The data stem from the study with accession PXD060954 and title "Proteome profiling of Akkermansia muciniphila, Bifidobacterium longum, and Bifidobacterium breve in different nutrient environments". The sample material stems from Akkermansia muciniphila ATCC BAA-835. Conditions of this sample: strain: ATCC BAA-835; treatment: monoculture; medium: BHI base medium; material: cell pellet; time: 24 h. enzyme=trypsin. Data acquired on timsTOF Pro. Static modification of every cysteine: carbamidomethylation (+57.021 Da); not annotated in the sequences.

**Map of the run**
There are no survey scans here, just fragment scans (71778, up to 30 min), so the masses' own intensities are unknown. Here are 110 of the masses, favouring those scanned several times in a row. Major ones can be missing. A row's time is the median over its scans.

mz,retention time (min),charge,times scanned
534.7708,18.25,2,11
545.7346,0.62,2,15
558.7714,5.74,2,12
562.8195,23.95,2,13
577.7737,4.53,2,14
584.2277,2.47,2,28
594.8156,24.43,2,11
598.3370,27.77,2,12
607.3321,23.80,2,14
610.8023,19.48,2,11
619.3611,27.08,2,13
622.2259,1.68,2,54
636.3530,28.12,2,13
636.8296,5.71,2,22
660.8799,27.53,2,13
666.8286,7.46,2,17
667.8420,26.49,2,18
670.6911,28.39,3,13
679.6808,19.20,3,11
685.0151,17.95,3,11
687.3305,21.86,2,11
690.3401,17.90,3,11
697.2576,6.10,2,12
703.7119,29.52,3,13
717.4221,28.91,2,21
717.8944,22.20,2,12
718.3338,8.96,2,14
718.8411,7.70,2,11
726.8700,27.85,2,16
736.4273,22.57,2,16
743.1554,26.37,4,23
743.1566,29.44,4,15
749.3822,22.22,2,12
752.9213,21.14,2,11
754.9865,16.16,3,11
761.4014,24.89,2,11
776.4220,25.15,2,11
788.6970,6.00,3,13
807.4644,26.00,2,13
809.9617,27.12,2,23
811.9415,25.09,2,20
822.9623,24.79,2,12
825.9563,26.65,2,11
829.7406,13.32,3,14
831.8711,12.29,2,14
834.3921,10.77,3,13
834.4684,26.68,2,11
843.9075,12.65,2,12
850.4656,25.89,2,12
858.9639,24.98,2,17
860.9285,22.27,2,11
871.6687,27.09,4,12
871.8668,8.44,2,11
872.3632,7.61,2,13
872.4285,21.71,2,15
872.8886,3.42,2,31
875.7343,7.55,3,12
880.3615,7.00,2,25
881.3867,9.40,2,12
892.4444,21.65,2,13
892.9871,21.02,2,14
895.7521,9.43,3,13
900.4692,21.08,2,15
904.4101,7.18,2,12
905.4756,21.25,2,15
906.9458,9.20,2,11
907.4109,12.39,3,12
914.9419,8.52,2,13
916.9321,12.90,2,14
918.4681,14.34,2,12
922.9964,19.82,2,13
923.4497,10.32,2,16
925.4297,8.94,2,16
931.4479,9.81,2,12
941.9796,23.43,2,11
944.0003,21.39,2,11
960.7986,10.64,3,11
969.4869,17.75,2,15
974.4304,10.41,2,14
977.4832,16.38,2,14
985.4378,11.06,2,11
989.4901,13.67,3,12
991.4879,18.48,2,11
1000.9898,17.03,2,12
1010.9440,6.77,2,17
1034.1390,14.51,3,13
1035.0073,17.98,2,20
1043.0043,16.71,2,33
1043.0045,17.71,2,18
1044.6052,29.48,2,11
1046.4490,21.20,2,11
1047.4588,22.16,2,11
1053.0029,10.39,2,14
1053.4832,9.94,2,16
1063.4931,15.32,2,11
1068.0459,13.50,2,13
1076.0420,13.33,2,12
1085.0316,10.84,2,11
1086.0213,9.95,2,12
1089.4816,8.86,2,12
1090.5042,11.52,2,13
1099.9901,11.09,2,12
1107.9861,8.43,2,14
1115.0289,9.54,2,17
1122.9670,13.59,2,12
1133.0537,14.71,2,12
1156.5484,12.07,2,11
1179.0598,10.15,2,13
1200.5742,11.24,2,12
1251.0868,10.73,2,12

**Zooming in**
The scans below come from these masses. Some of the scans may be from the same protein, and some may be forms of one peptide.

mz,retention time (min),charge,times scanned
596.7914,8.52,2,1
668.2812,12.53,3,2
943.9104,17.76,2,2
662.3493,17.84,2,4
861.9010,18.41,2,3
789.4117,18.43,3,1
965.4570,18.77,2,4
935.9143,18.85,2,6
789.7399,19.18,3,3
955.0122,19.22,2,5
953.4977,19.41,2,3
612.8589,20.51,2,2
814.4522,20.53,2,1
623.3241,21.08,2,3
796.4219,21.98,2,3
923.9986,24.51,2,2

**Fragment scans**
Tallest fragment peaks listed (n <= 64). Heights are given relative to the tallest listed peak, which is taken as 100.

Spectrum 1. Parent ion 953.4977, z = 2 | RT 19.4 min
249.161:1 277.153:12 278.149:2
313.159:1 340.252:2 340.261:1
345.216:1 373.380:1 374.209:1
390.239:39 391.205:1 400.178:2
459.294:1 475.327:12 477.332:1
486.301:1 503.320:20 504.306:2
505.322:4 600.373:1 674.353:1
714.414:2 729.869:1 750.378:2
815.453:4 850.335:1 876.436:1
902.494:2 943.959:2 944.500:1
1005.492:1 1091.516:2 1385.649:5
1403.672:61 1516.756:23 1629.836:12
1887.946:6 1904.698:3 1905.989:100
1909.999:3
Peak assignments:
876.436  y8
1091.516  y11
1403.672  y14
1516.756  y15
1629.836  y16
277.153  b2
390.239  b3
503.320  b4
600.373  b5
714.414  b6
815.453  b7
902.494  b8
1385.649  y14-18
249.161  a2
475.327  a4
944.500  precursor-18(2+)
1905.989  precursor
340.261  int. LLL
400.178  int. PNTS
Best hit: YLLLPNTSGATTAEEAVR
Assignment confidence: moderate, 65%
Other possibilities: YLILPNTSGATTAEEAVR (very low, 30%)
I/L variants: identical fragment masses.

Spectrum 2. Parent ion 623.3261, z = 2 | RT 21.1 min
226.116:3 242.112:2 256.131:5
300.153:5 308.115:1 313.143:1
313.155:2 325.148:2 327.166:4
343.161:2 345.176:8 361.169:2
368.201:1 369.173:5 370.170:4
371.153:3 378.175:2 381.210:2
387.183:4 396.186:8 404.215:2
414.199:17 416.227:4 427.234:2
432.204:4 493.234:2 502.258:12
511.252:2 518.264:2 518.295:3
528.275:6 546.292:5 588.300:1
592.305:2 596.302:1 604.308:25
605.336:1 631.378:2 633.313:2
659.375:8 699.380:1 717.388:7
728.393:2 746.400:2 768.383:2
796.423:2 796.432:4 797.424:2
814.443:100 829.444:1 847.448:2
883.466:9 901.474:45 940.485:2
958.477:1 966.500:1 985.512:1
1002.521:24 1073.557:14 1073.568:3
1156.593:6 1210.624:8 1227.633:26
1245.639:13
Peak assignments:
416.227  y3
604.308  y5
717.388  y6
814.443  y7
901.474  y8
1002.521  y9
1073.568  y10
345.176  b4
432.204  b5
699.380  y6-18
796.432  y7-18
883.466  y8-18
528.275  y10-18(2+)
1156.593  y11-18
226.116  b3-18
327.166  b4-18
414.199  b5-18
511.252  b6-18
404.215  a5
1245.639  precursor
361.169  int. TATS
546.292  int. PLTSF
659.375  int. PLTSFL
Best hit: ATATSPLTSFLH
Assignment confidence: very high, 99%
Other possibilities: -

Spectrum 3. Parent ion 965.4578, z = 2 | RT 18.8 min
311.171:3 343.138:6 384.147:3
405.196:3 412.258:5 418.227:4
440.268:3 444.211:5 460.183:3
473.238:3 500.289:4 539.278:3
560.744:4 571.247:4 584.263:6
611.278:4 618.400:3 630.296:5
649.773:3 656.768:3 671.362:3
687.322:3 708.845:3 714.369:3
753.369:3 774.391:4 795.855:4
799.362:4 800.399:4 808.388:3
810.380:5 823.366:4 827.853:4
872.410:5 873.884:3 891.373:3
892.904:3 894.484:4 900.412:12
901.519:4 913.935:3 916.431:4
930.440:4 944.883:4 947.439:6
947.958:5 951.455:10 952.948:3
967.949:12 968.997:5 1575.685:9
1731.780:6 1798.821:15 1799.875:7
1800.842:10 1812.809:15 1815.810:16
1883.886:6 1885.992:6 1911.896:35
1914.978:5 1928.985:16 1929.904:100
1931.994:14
Peak assignments: nothing assigned
Best hit: unassigned

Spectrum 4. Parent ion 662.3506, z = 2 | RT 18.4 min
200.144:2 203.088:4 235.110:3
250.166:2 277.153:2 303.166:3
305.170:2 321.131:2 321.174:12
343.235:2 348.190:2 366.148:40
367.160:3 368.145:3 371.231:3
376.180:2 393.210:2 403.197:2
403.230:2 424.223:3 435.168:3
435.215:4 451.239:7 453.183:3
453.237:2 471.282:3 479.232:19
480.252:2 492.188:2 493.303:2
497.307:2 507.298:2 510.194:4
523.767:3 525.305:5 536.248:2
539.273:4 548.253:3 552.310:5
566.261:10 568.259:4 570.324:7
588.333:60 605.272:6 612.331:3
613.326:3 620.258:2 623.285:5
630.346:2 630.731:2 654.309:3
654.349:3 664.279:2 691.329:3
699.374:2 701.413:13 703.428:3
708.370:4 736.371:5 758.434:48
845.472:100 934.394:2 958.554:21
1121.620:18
Peak assignments:
321.174  y3
588.333  y6
701.413  y7
758.434  y8
845.472  y9
958.554  y10
1121.620  y11
203.088  b2
366.148  b3
479.232  b4
566.261  b5
623.285  b6
736.371  b7
303.166  y3-18
570.324  y6-18
552.310  y11-18(2+)
548.253  b5-18
605.272  b6-18
451.239  a4
708.370  a7
277.153  int. YL
348.190  int. AYL
371.231  int. LSGL
Best hit: MAYLSGLPAVSSK
Assignment confidence: very high, 99%
Other possibilities: -

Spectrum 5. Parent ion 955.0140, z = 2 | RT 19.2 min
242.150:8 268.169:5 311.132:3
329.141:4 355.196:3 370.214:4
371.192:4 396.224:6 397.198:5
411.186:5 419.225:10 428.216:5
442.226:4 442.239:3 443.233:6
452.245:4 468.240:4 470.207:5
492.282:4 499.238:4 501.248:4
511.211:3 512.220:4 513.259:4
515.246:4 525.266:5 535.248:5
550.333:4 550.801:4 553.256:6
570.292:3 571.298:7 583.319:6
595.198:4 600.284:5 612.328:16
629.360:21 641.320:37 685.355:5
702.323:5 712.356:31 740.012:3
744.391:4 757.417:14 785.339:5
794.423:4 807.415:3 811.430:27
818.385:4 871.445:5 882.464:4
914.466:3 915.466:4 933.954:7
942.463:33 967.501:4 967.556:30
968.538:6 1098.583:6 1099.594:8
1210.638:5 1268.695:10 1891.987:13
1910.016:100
Peak assignments:
419.225  y4
629.360  y6
757.417  y8
967.556  y10
1098.583  y11
1268.695  y13
242.150  b2
371.192  b3
442.226  b4
570.292  b6
641.320  b7
712.356  b8
811.430  b9
942.463  b10
612.328  y6-17
553.256  b6-17
1099.594  y11 13C
Best hit: LQEAGAAAVMPLGAPIGTNK
Assignment confidence: very high, 99%
Other possibilities: -

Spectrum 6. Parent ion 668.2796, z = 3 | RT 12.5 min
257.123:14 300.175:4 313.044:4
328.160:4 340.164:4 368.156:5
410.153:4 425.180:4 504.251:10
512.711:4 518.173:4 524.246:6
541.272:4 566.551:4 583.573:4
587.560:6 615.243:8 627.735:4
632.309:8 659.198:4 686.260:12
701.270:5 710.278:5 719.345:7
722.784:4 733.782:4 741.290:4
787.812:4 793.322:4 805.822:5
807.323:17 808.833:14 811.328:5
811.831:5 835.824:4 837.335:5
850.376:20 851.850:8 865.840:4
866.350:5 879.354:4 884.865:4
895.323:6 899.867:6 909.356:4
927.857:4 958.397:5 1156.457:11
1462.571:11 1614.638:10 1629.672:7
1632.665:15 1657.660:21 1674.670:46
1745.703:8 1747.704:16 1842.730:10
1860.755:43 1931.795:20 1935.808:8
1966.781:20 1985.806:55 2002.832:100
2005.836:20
Peak assignments: nothing assigned
Best hit: no confident match

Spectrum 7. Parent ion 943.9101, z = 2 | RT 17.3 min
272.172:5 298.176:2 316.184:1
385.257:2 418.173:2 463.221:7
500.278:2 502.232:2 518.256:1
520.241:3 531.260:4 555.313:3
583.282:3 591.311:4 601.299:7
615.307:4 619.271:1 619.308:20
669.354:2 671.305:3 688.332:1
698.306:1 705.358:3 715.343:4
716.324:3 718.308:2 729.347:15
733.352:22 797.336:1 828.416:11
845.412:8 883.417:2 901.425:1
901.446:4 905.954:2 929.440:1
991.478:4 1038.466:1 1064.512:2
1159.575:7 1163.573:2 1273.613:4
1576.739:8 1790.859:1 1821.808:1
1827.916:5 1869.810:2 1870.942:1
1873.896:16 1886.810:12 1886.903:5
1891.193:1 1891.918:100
Peak assignments:
797.336  y6
1038.466  y8
718.308  b7
1886.810  precursor
Best hit: VM[+15.9949]EDGVAMQLCNFSNR
Assignment confidence: low, 45%
Other possibilities: VMEDGVAM[+15.9949]QLCNFSNR (very low, 15%)
The peaks do not settle the modification site.

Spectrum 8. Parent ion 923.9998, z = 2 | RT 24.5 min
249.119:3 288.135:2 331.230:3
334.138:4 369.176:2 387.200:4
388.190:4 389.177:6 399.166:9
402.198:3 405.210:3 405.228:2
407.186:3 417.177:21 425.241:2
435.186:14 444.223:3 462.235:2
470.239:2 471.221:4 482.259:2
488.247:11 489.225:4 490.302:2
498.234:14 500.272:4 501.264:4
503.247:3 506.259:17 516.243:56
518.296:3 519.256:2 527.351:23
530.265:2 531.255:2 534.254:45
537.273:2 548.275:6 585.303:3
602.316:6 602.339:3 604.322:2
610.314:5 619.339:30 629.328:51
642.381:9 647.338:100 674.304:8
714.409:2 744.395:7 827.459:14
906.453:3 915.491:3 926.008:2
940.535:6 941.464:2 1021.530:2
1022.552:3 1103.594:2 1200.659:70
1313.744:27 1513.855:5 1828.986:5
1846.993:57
Peak assignments:
331.230  y3
527.351  y5
642.381  y6
827.459  y8
940.535  y9
1200.659  y11
1313.744  y12
1513.855  y14
334.138  b3
435.186  b4
534.254  b5
647.338  b6
744.395  b7
405.228  y8-18(2+)
417.177  b4-18
516.243  b5-18
629.328  b6-18
506.259  a5
619.339  a6
915.491  precursor-17(2+)
1846.993  precursor
405.210  int. GFTV
425.241  int. DPVL
462.235  int. YINA
488.247  int. PYIN
Best hit: EGFTVLPYINADPVLAK
Assignment confidence: very high, 99%
Other possibilities: -

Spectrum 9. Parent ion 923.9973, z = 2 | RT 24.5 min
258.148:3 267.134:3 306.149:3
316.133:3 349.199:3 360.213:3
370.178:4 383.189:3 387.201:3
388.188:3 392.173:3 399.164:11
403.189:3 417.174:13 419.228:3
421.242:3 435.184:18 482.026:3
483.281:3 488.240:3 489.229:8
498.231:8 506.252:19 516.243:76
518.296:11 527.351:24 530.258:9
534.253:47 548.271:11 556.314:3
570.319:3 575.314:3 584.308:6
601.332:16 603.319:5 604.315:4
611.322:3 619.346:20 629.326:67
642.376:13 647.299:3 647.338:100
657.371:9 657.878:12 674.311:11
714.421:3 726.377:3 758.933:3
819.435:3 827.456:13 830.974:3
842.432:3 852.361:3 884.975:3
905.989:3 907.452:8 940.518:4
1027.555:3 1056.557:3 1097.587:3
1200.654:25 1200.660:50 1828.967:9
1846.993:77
The same precursor as scan 8 and at about the same time. Recurring here: that scan's b4, b5, b6, y5, y6, y8 and y11.
Peak assignments:
527.351  y5
642.376  y6
827.456  y8
1200.660  y11
657.371  y12(2+)
830.974  y15(2+)
435.184  b4
534.253  b5
647.338  b6
907.452  b8
316.133  b3-18
417.174  b4-18
516.243  b5-18
629.326  b6-18
726.377  b7-18
306.149  a3
1846.993  precursor
383.189  int. ADPV
674.311  int. PYINAD
657.878  y12(2+) 13C
Best hit: EGFTVLPYINADPVLAK
Assignment confidence: very high, 99%
Other possibilities: -

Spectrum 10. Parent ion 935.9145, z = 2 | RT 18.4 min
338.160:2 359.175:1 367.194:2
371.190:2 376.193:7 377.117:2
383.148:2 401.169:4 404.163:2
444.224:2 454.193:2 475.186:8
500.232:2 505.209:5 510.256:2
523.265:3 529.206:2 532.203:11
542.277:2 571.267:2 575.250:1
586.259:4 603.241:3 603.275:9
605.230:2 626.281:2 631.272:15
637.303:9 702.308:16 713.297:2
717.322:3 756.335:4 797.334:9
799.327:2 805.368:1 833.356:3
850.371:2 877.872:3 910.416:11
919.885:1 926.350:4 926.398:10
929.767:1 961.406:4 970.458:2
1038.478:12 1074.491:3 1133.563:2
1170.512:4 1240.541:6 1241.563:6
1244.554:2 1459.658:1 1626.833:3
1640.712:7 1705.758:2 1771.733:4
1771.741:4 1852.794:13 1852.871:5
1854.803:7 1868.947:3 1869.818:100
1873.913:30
Peak assignments:
376.193  y3
523.265  y4
637.303  y5
797.334  y6
910.416  y7
1038.478  y8
1240.541  y10
756.335  y13(2+)
1640.712  y14
1771.741  y15
475.186  b4
532.203  b5
631.272  b6
702.308  b7
833.356  b8
961.406  b9
1074.491  b10
877.872  y15-17(2+)
603.275  a6
359.175  int. GVAM
444.224  int. AMQL
Best hit: VMEDGVAMQLCNFSNR
Assignment confidence: very high, 99%
Other possibilities: -

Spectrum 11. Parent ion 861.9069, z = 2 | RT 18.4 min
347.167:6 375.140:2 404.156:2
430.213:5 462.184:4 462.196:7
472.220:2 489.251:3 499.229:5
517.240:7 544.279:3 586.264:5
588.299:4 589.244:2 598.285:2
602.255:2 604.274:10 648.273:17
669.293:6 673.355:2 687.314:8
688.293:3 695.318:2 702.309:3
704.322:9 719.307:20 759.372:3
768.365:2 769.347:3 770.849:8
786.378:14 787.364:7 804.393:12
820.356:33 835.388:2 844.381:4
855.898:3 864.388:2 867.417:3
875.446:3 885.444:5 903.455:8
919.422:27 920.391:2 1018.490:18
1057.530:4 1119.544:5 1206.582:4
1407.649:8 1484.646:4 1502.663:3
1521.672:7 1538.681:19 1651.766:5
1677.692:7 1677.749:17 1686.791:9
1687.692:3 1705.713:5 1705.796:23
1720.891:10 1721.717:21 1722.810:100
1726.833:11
Peak assignments:
347.167  y3
462.196  y4
648.273  y5
719.307  y6
820.356  y7
919.422  y8
1018.490  y9
1119.544  y10
1206.582  y11
1407.649  y13
704.322  y13(2+)
1538.681  y14
1651.766  y15
430.213  b4
517.240  b5
604.274  b6
804.393  b8
903.455  b9
695.318  y13-18(2+)
1521.672  y14-17
499.229  b5-18
586.264  b6-18
687.314  b7-18
688.293  b7-17
786.378  b8-18
787.364  b8-17
885.444  b9-18
1057.530  b11-18
489.251  a5
1722.810  precursor
Best hit: ALMNSSTVVTAWDGDR
Assignment confidence: very high, 99%
Other possibilities: -

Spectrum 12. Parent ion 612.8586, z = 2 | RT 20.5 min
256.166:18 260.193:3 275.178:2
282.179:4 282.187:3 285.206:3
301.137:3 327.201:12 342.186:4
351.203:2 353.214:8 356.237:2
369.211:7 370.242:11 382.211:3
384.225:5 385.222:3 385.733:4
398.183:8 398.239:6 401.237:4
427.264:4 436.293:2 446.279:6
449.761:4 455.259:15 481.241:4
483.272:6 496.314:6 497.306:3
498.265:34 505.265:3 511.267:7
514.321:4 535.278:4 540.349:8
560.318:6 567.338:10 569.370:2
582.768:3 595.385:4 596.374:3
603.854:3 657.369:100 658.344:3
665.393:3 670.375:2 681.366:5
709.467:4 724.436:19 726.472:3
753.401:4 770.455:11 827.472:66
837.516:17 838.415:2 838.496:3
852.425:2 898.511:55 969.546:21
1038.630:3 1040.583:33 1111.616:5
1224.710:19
Peak assignments:
260.193  y2
446.279  y3
560.318  y4
657.369  y5
770.455  y6
385.733  y6(2+)
827.472  y7
898.511  y8
449.761  y8(2+)
969.546  y9
1040.583  y10
1111.616  y11
256.166  b3
327.201  b4
398.239  b5
455.259  b6
665.393  b8
370.242  a5
427.264  a6
603.854  precursor-18(2+)
1224.710  precursor
398.183  int. PNW
511.267  int. LPNW
Best hit: LAAAAGLPNWIK
Assignment confidence: very high, 99%
Other possibilities: -
Further peaks fit a co-eluting peptide: VSSILLLPPER, 2+, precursor 612.37. Ions: y4 498.265, y6 724.436, b7 726.472, y7 837.516

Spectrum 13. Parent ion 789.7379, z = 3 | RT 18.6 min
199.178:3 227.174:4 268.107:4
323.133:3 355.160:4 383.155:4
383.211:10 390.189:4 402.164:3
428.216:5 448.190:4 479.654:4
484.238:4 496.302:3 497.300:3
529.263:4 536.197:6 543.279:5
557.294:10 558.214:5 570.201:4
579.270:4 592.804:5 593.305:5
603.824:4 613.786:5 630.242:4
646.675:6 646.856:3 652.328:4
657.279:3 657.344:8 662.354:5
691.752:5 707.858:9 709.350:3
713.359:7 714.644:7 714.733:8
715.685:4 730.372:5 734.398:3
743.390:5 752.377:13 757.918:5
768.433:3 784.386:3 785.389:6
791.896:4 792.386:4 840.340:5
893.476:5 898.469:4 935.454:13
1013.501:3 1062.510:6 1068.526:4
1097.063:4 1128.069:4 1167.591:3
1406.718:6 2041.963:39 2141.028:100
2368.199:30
Peak assignments: nothing assigned
Best hit: not identified

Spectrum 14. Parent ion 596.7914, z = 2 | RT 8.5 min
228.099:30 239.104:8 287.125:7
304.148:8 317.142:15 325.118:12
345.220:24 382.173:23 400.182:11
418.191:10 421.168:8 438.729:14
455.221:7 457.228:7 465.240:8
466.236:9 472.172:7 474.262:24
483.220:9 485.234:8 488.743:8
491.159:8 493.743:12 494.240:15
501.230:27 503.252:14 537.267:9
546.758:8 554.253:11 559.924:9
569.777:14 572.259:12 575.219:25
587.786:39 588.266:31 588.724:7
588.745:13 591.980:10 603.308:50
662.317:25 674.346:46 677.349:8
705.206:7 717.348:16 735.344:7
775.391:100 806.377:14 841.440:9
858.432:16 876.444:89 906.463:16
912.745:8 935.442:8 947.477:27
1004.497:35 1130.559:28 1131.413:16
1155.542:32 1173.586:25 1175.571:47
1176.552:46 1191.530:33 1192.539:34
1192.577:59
Peak assignments:
345.220  y3
474.262  y4
603.308  y5
674.346  y6
775.391  y7
876.444  y8
438.729  y8(2+)
947.477  y9
1004.497  y10
317.142  b4
418.191  b5
858.432  y8-18
465.240  y9-18(2+)
493.743  y10-18(2+)
494.240  y10-17(2+)
537.267  y11-18(2+)
228.099  b3-18
400.182  b5-18
501.230  b6-18
572.259  b7-18
587.786  precursor-18(2+)
1192.577  precursor
Best hit: TSGATTAEEAVR
Assignment confidence: very high, 99%
Other possibilities: -

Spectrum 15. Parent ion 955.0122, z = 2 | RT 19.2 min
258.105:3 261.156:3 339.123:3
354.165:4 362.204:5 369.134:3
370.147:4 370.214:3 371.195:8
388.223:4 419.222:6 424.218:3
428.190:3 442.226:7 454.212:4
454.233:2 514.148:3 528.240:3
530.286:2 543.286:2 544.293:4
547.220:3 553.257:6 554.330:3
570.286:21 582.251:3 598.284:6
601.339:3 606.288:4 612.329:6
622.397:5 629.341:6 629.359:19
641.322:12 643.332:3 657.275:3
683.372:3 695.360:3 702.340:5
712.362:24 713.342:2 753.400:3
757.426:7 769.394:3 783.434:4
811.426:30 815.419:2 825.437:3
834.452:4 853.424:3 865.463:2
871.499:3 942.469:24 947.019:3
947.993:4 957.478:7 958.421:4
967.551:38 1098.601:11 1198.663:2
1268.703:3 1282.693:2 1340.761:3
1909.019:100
The same precursor as scan 5 and at about the same time. The peaks in common include that scan's b9, b10, y4, y6, y8, y10, y11 and y13.
Peak assignments:
261.156  y2
362.204  y3
419.222  y4
629.359  y6
757.426  y8
967.551  y10
1098.601  y11
1268.703  y13
834.452  y18(2+)
371.195  b3
442.226  b4
570.286  b6
641.322  b7
712.362  b8
811.426  b9
942.469  b10
612.329  y6-17
683.372  y7-17
825.437  y18-18(2+)
354.165  b3-17
424.218  b4-18
553.257  b6-17
783.434  a9
1909.019  precursor
Best hit: LQEAGAAAVMPLGAPIGTNK
Assignment confidence: very high, 99%
Other possibilities: -

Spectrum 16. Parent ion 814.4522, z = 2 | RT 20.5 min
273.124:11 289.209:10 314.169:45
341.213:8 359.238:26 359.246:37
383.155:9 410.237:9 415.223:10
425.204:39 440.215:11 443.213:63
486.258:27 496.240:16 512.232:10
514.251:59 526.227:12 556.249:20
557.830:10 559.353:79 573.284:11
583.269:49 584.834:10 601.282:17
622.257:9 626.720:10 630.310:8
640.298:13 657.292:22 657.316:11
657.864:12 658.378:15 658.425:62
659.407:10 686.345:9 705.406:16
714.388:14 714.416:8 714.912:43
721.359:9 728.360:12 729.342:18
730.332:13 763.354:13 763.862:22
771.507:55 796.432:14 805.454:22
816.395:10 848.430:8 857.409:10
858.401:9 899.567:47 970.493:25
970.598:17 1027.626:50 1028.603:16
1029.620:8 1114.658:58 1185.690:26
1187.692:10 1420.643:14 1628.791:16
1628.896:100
Peak assignments:
359.238  y3
559.353  y5
658.425  y6
771.507  y7
899.567  y8
970.598  y9
1027.626  y10
1114.658  y11
557.830  y11(2+)
1185.690  y12
657.864  y13(2+)
714.416  y14(2+)
314.169  b3
443.213  b4
514.251  b5
601.282  b6
729.342  b8
857.409  b9
970.493  b10
584.834  y12-17(2+)
705.406  y14-18(2+)
425.204  b4-18
496.240  b5-18
583.269  b6-18
640.298  b7-18
486.258  a5
573.284  a6
805.454  precursor-18(2+)
Best hit: EALEASGAQIVTVALR
Assignment confidence: very high, 99%
Other possibilities: -

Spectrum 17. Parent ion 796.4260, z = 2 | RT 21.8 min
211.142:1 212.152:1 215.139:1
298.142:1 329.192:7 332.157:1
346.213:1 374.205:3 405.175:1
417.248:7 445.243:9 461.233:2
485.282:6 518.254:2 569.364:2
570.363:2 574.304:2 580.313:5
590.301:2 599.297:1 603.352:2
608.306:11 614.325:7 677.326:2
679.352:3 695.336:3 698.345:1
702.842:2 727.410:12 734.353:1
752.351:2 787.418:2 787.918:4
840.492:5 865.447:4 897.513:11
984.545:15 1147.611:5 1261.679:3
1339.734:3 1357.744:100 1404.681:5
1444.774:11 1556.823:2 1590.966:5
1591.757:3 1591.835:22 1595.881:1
Peak assignments:
329.192  y3
485.282  y5
614.325  y6
727.410  y7
840.492  y8
897.513  y9
984.545  y10
1147.611  y11
574.304  y11(2+)
1357.744  y13
1444.774  y14
332.157  b3
445.243  b4
608.306  b5
695.336  b6
865.447  b8
1339.734  y13-18
590.301  b5-18
677.326  b6-18
734.353  b7-18
417.248  a4
580.313  a5
787.418  precursor-18(2+)
787.918  precursor-17(2+)
1591.835  precursor
211.142  int. PL
374.205  int. PLY
Best hit: FSPLYSGIIEGVGPR
Assignment confidence: very high, 99%
Other possibilities: -

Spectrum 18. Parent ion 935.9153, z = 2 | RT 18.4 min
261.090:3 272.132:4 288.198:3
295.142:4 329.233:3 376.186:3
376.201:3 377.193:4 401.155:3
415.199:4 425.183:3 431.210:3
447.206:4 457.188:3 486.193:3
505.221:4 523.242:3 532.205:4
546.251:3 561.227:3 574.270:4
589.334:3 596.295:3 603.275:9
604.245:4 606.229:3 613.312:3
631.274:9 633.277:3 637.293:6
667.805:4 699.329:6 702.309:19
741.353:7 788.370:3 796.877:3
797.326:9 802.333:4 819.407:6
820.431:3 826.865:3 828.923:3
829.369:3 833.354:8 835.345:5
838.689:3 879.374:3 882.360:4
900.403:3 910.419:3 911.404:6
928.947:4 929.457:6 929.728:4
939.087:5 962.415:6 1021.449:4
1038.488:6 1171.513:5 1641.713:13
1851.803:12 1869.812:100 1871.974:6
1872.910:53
Same precursor as scan 10 and at about the same time. Recurring here: scan 10's b6, b7, b8, y3, y5, y6, y7 and y8.
Peak assignments:
376.201  y3
637.293  y5
797.326  y6
910.419  y7
1038.488  y8
532.205  b5
631.274  b6
702.309  b7
833.354  b8
272.132  y2-17
1021.449  y8-17
603.275  a6
Best hit: VMEDGVAMQLCNFSNR
Assignment confidence: very high, 99%
Other possibilities: -

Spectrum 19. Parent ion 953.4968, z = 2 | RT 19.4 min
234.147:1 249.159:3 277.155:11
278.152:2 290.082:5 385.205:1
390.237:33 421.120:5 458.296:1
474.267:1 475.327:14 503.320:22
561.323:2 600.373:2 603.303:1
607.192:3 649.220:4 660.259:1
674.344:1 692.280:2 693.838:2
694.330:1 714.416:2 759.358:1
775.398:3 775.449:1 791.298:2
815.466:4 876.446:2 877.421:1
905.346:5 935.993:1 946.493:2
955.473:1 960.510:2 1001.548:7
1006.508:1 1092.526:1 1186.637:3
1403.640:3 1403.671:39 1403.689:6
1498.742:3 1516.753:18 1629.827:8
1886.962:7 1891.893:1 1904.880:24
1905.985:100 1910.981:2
Compared with scan 14, the neutral mass is about 713.41 Da heavier. Recurring here: that scan's y4, y5, y6, y7 and y8.
Peak assignments:
474.267  y4
603.303  y5
674.344  y6
775.398  y7
876.446  y8
1403.671  y14
1516.753  y15
1629.827  y16
277.155  b2
390.237  b3
503.320  b4
600.373  b5
714.416  b6
815.466  b7
1498.742  y15-18
249.159  a2
475.327  a4
1905.985  precursor
Best hit: YLLLPNTSGATTAEEAVR
Assignment confidence: moderate, 65%
Other possibilities: YLILPNTSGATTAEEAVR (very low, 30%)
I/L variants: identical fragment masses.
Further peaks fit a co-eluting peptide: CEMLDAANPETIDLVSK, 2+, precursor 953.45. Ions: b2 290.082, b3 421.120, y5 561.323, y7 775.449, b7 791.298, b8 905.346, y9 1001.548

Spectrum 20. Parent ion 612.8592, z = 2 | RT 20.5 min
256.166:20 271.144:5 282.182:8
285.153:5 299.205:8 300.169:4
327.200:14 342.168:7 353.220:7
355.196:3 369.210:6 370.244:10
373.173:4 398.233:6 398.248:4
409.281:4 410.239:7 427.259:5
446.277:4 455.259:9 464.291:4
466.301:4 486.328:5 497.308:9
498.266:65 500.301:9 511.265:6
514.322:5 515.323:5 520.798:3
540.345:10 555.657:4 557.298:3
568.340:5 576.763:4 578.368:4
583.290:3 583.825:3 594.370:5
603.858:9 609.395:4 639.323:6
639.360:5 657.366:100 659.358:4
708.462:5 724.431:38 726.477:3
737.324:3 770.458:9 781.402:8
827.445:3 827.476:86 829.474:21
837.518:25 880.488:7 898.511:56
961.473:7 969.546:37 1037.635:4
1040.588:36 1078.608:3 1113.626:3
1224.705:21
Same precursor as scan 12 and at about the same time. Shared peaks include that scan's b6, y3, y5, y6, y7, y8, y9 and y10.
Peak assignments:
446.277  y3
657.366  y5
770.458  y6
827.476  y7
898.511  y8
969.546  y9
1040.588  y10
520.798  y10(2+)
256.166  b3
327.200  b4
398.233  b5
455.259  b6
568.340  b7
1078.608  b11
299.205  a4
370.244  a5
540.345  a7
603.858  precursor-18(2+)
1224.705  precursor
285.153  int. AAAA
300.169  int. WI
511.265  int. LPNW
Best hit: LAAAAGLPNWIK
Assignment confidence: very high, 99%
Other possibilities: -
Further peaks fit a co-eluting peptide: VSSILLLPPER, 2+, precursor 612.37. Ions: y4 498.266, y6 724.431, b7 726.477, y7 837.518, y9 1037.635

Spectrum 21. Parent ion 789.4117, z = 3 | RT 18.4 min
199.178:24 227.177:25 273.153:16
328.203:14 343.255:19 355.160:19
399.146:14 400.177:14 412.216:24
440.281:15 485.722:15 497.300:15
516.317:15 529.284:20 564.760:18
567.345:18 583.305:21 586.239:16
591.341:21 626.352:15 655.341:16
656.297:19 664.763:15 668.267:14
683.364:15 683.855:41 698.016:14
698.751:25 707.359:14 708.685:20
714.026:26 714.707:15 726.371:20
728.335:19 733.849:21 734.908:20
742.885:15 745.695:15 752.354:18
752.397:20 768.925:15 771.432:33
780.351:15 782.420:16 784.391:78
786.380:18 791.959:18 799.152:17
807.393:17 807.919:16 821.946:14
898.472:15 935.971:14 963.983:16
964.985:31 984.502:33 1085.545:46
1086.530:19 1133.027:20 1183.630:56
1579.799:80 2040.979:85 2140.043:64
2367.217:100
Peak assignments:
567.345  y5
784.391  y7
984.502  y9
1085.545  y10
707.359  y14(2+)
742.885  y15(2+)
963.983  y19(2+)
2040.979  y20
2140.043  y21
714.026  y21(3+)
227.177  b2
440.281  b4
497.300  b5
626.352  b6
199.178  a2
Best hit: LLVNGEQQATGAVTSLGCAIHAR
Assignment confidence: very high, 99%
Other possibilities: -

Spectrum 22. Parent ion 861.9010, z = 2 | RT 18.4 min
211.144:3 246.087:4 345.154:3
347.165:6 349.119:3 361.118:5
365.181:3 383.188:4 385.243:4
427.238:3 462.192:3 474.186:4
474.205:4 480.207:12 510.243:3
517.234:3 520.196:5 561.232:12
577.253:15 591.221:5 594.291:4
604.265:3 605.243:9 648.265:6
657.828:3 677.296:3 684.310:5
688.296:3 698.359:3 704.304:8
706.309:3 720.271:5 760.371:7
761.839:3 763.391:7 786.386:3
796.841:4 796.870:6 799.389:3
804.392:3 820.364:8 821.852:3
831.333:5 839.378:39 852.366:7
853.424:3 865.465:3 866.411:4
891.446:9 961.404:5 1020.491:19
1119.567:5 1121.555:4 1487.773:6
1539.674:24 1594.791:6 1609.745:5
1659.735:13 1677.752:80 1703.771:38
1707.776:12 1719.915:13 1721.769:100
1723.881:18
Same precursor as scan 11 and at about the same time. Recurring here: scan 11's b5, b6, b8, y3, y4, y5 and y7.
Peak assignments:
347.165  y3
462.192  y4
648.265  y5
820.364  y7
517.234  b5
604.265  b6
804.392  b8
688.296  b7-17
786.386  b8-18
Best hit: ALMNSSTVVTAWDGDR
Assignment confidence: high, 90%
Other possibilities: -

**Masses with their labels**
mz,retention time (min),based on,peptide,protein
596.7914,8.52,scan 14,TSGATTAEEAVR,thiG
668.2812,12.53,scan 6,not assigned,-
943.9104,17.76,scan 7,VM[+15.9949]EDGVAMQLCNFSNR (only a guess),"GCN5-related N-acetyltransferase (B2UL97), if the peptide is right"
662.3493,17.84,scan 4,MAYLSGLPAVSSK,thiG
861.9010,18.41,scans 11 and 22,ALMNSSTVVTAWDGDR,GCN5-related N-acetyltransferase (B2UL97)
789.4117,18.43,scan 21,LLVNGEQQATGAVTSLGCAIHAR,mnmG
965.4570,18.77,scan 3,not assigned,-
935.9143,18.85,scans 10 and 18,VMEDGVAMQLCNFSNR,GCN5-related N-acetyltransferase (B2UL97)
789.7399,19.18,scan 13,not assigned,-
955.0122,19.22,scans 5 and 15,LQEAGAAAVMPLGAPIGTNK,thiG
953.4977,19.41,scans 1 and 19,YLLLPNTSGATTAEEAVR (I or L uncertain),thiG
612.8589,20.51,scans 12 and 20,LAAAAGLPNWIK,thiG
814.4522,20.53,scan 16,EALEASGAQIVTVALR,thiG
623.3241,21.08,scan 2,ATATSPLTSFLH,thiG
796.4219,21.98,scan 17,FSPLYSGIIEGVGPR,mnmG
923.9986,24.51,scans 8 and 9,EGFTVLPYINADPVLAK,thiG

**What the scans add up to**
- Scans 1, 2, 4, 5, 8, 9, 12, 14, 15, 16, 19 and 20: 8 peptides of Thiazole synthase (thiG, B2UQ18). These scans cover residues 32-47, 70-87, 91-102, 129-145, 147-166 and 236-260 of its 260 residues.
- Scans 10, 11, 18 and 22: 2 peptides of GCN5-related N-acetyltransferase (Amuc_0039, B2UL97). These scans cover residues 36-51 and 120-135 of its 136 residues. Scan 7 may belong here too.
- Scans 17 and 21: 2 peptides of tRNA uridine 5-carboxymethylaminomethyl modification enzyme MnmG (mnmG, B2UQB0). These scans cover residues 133-155 and 284-298 of its 628 residues.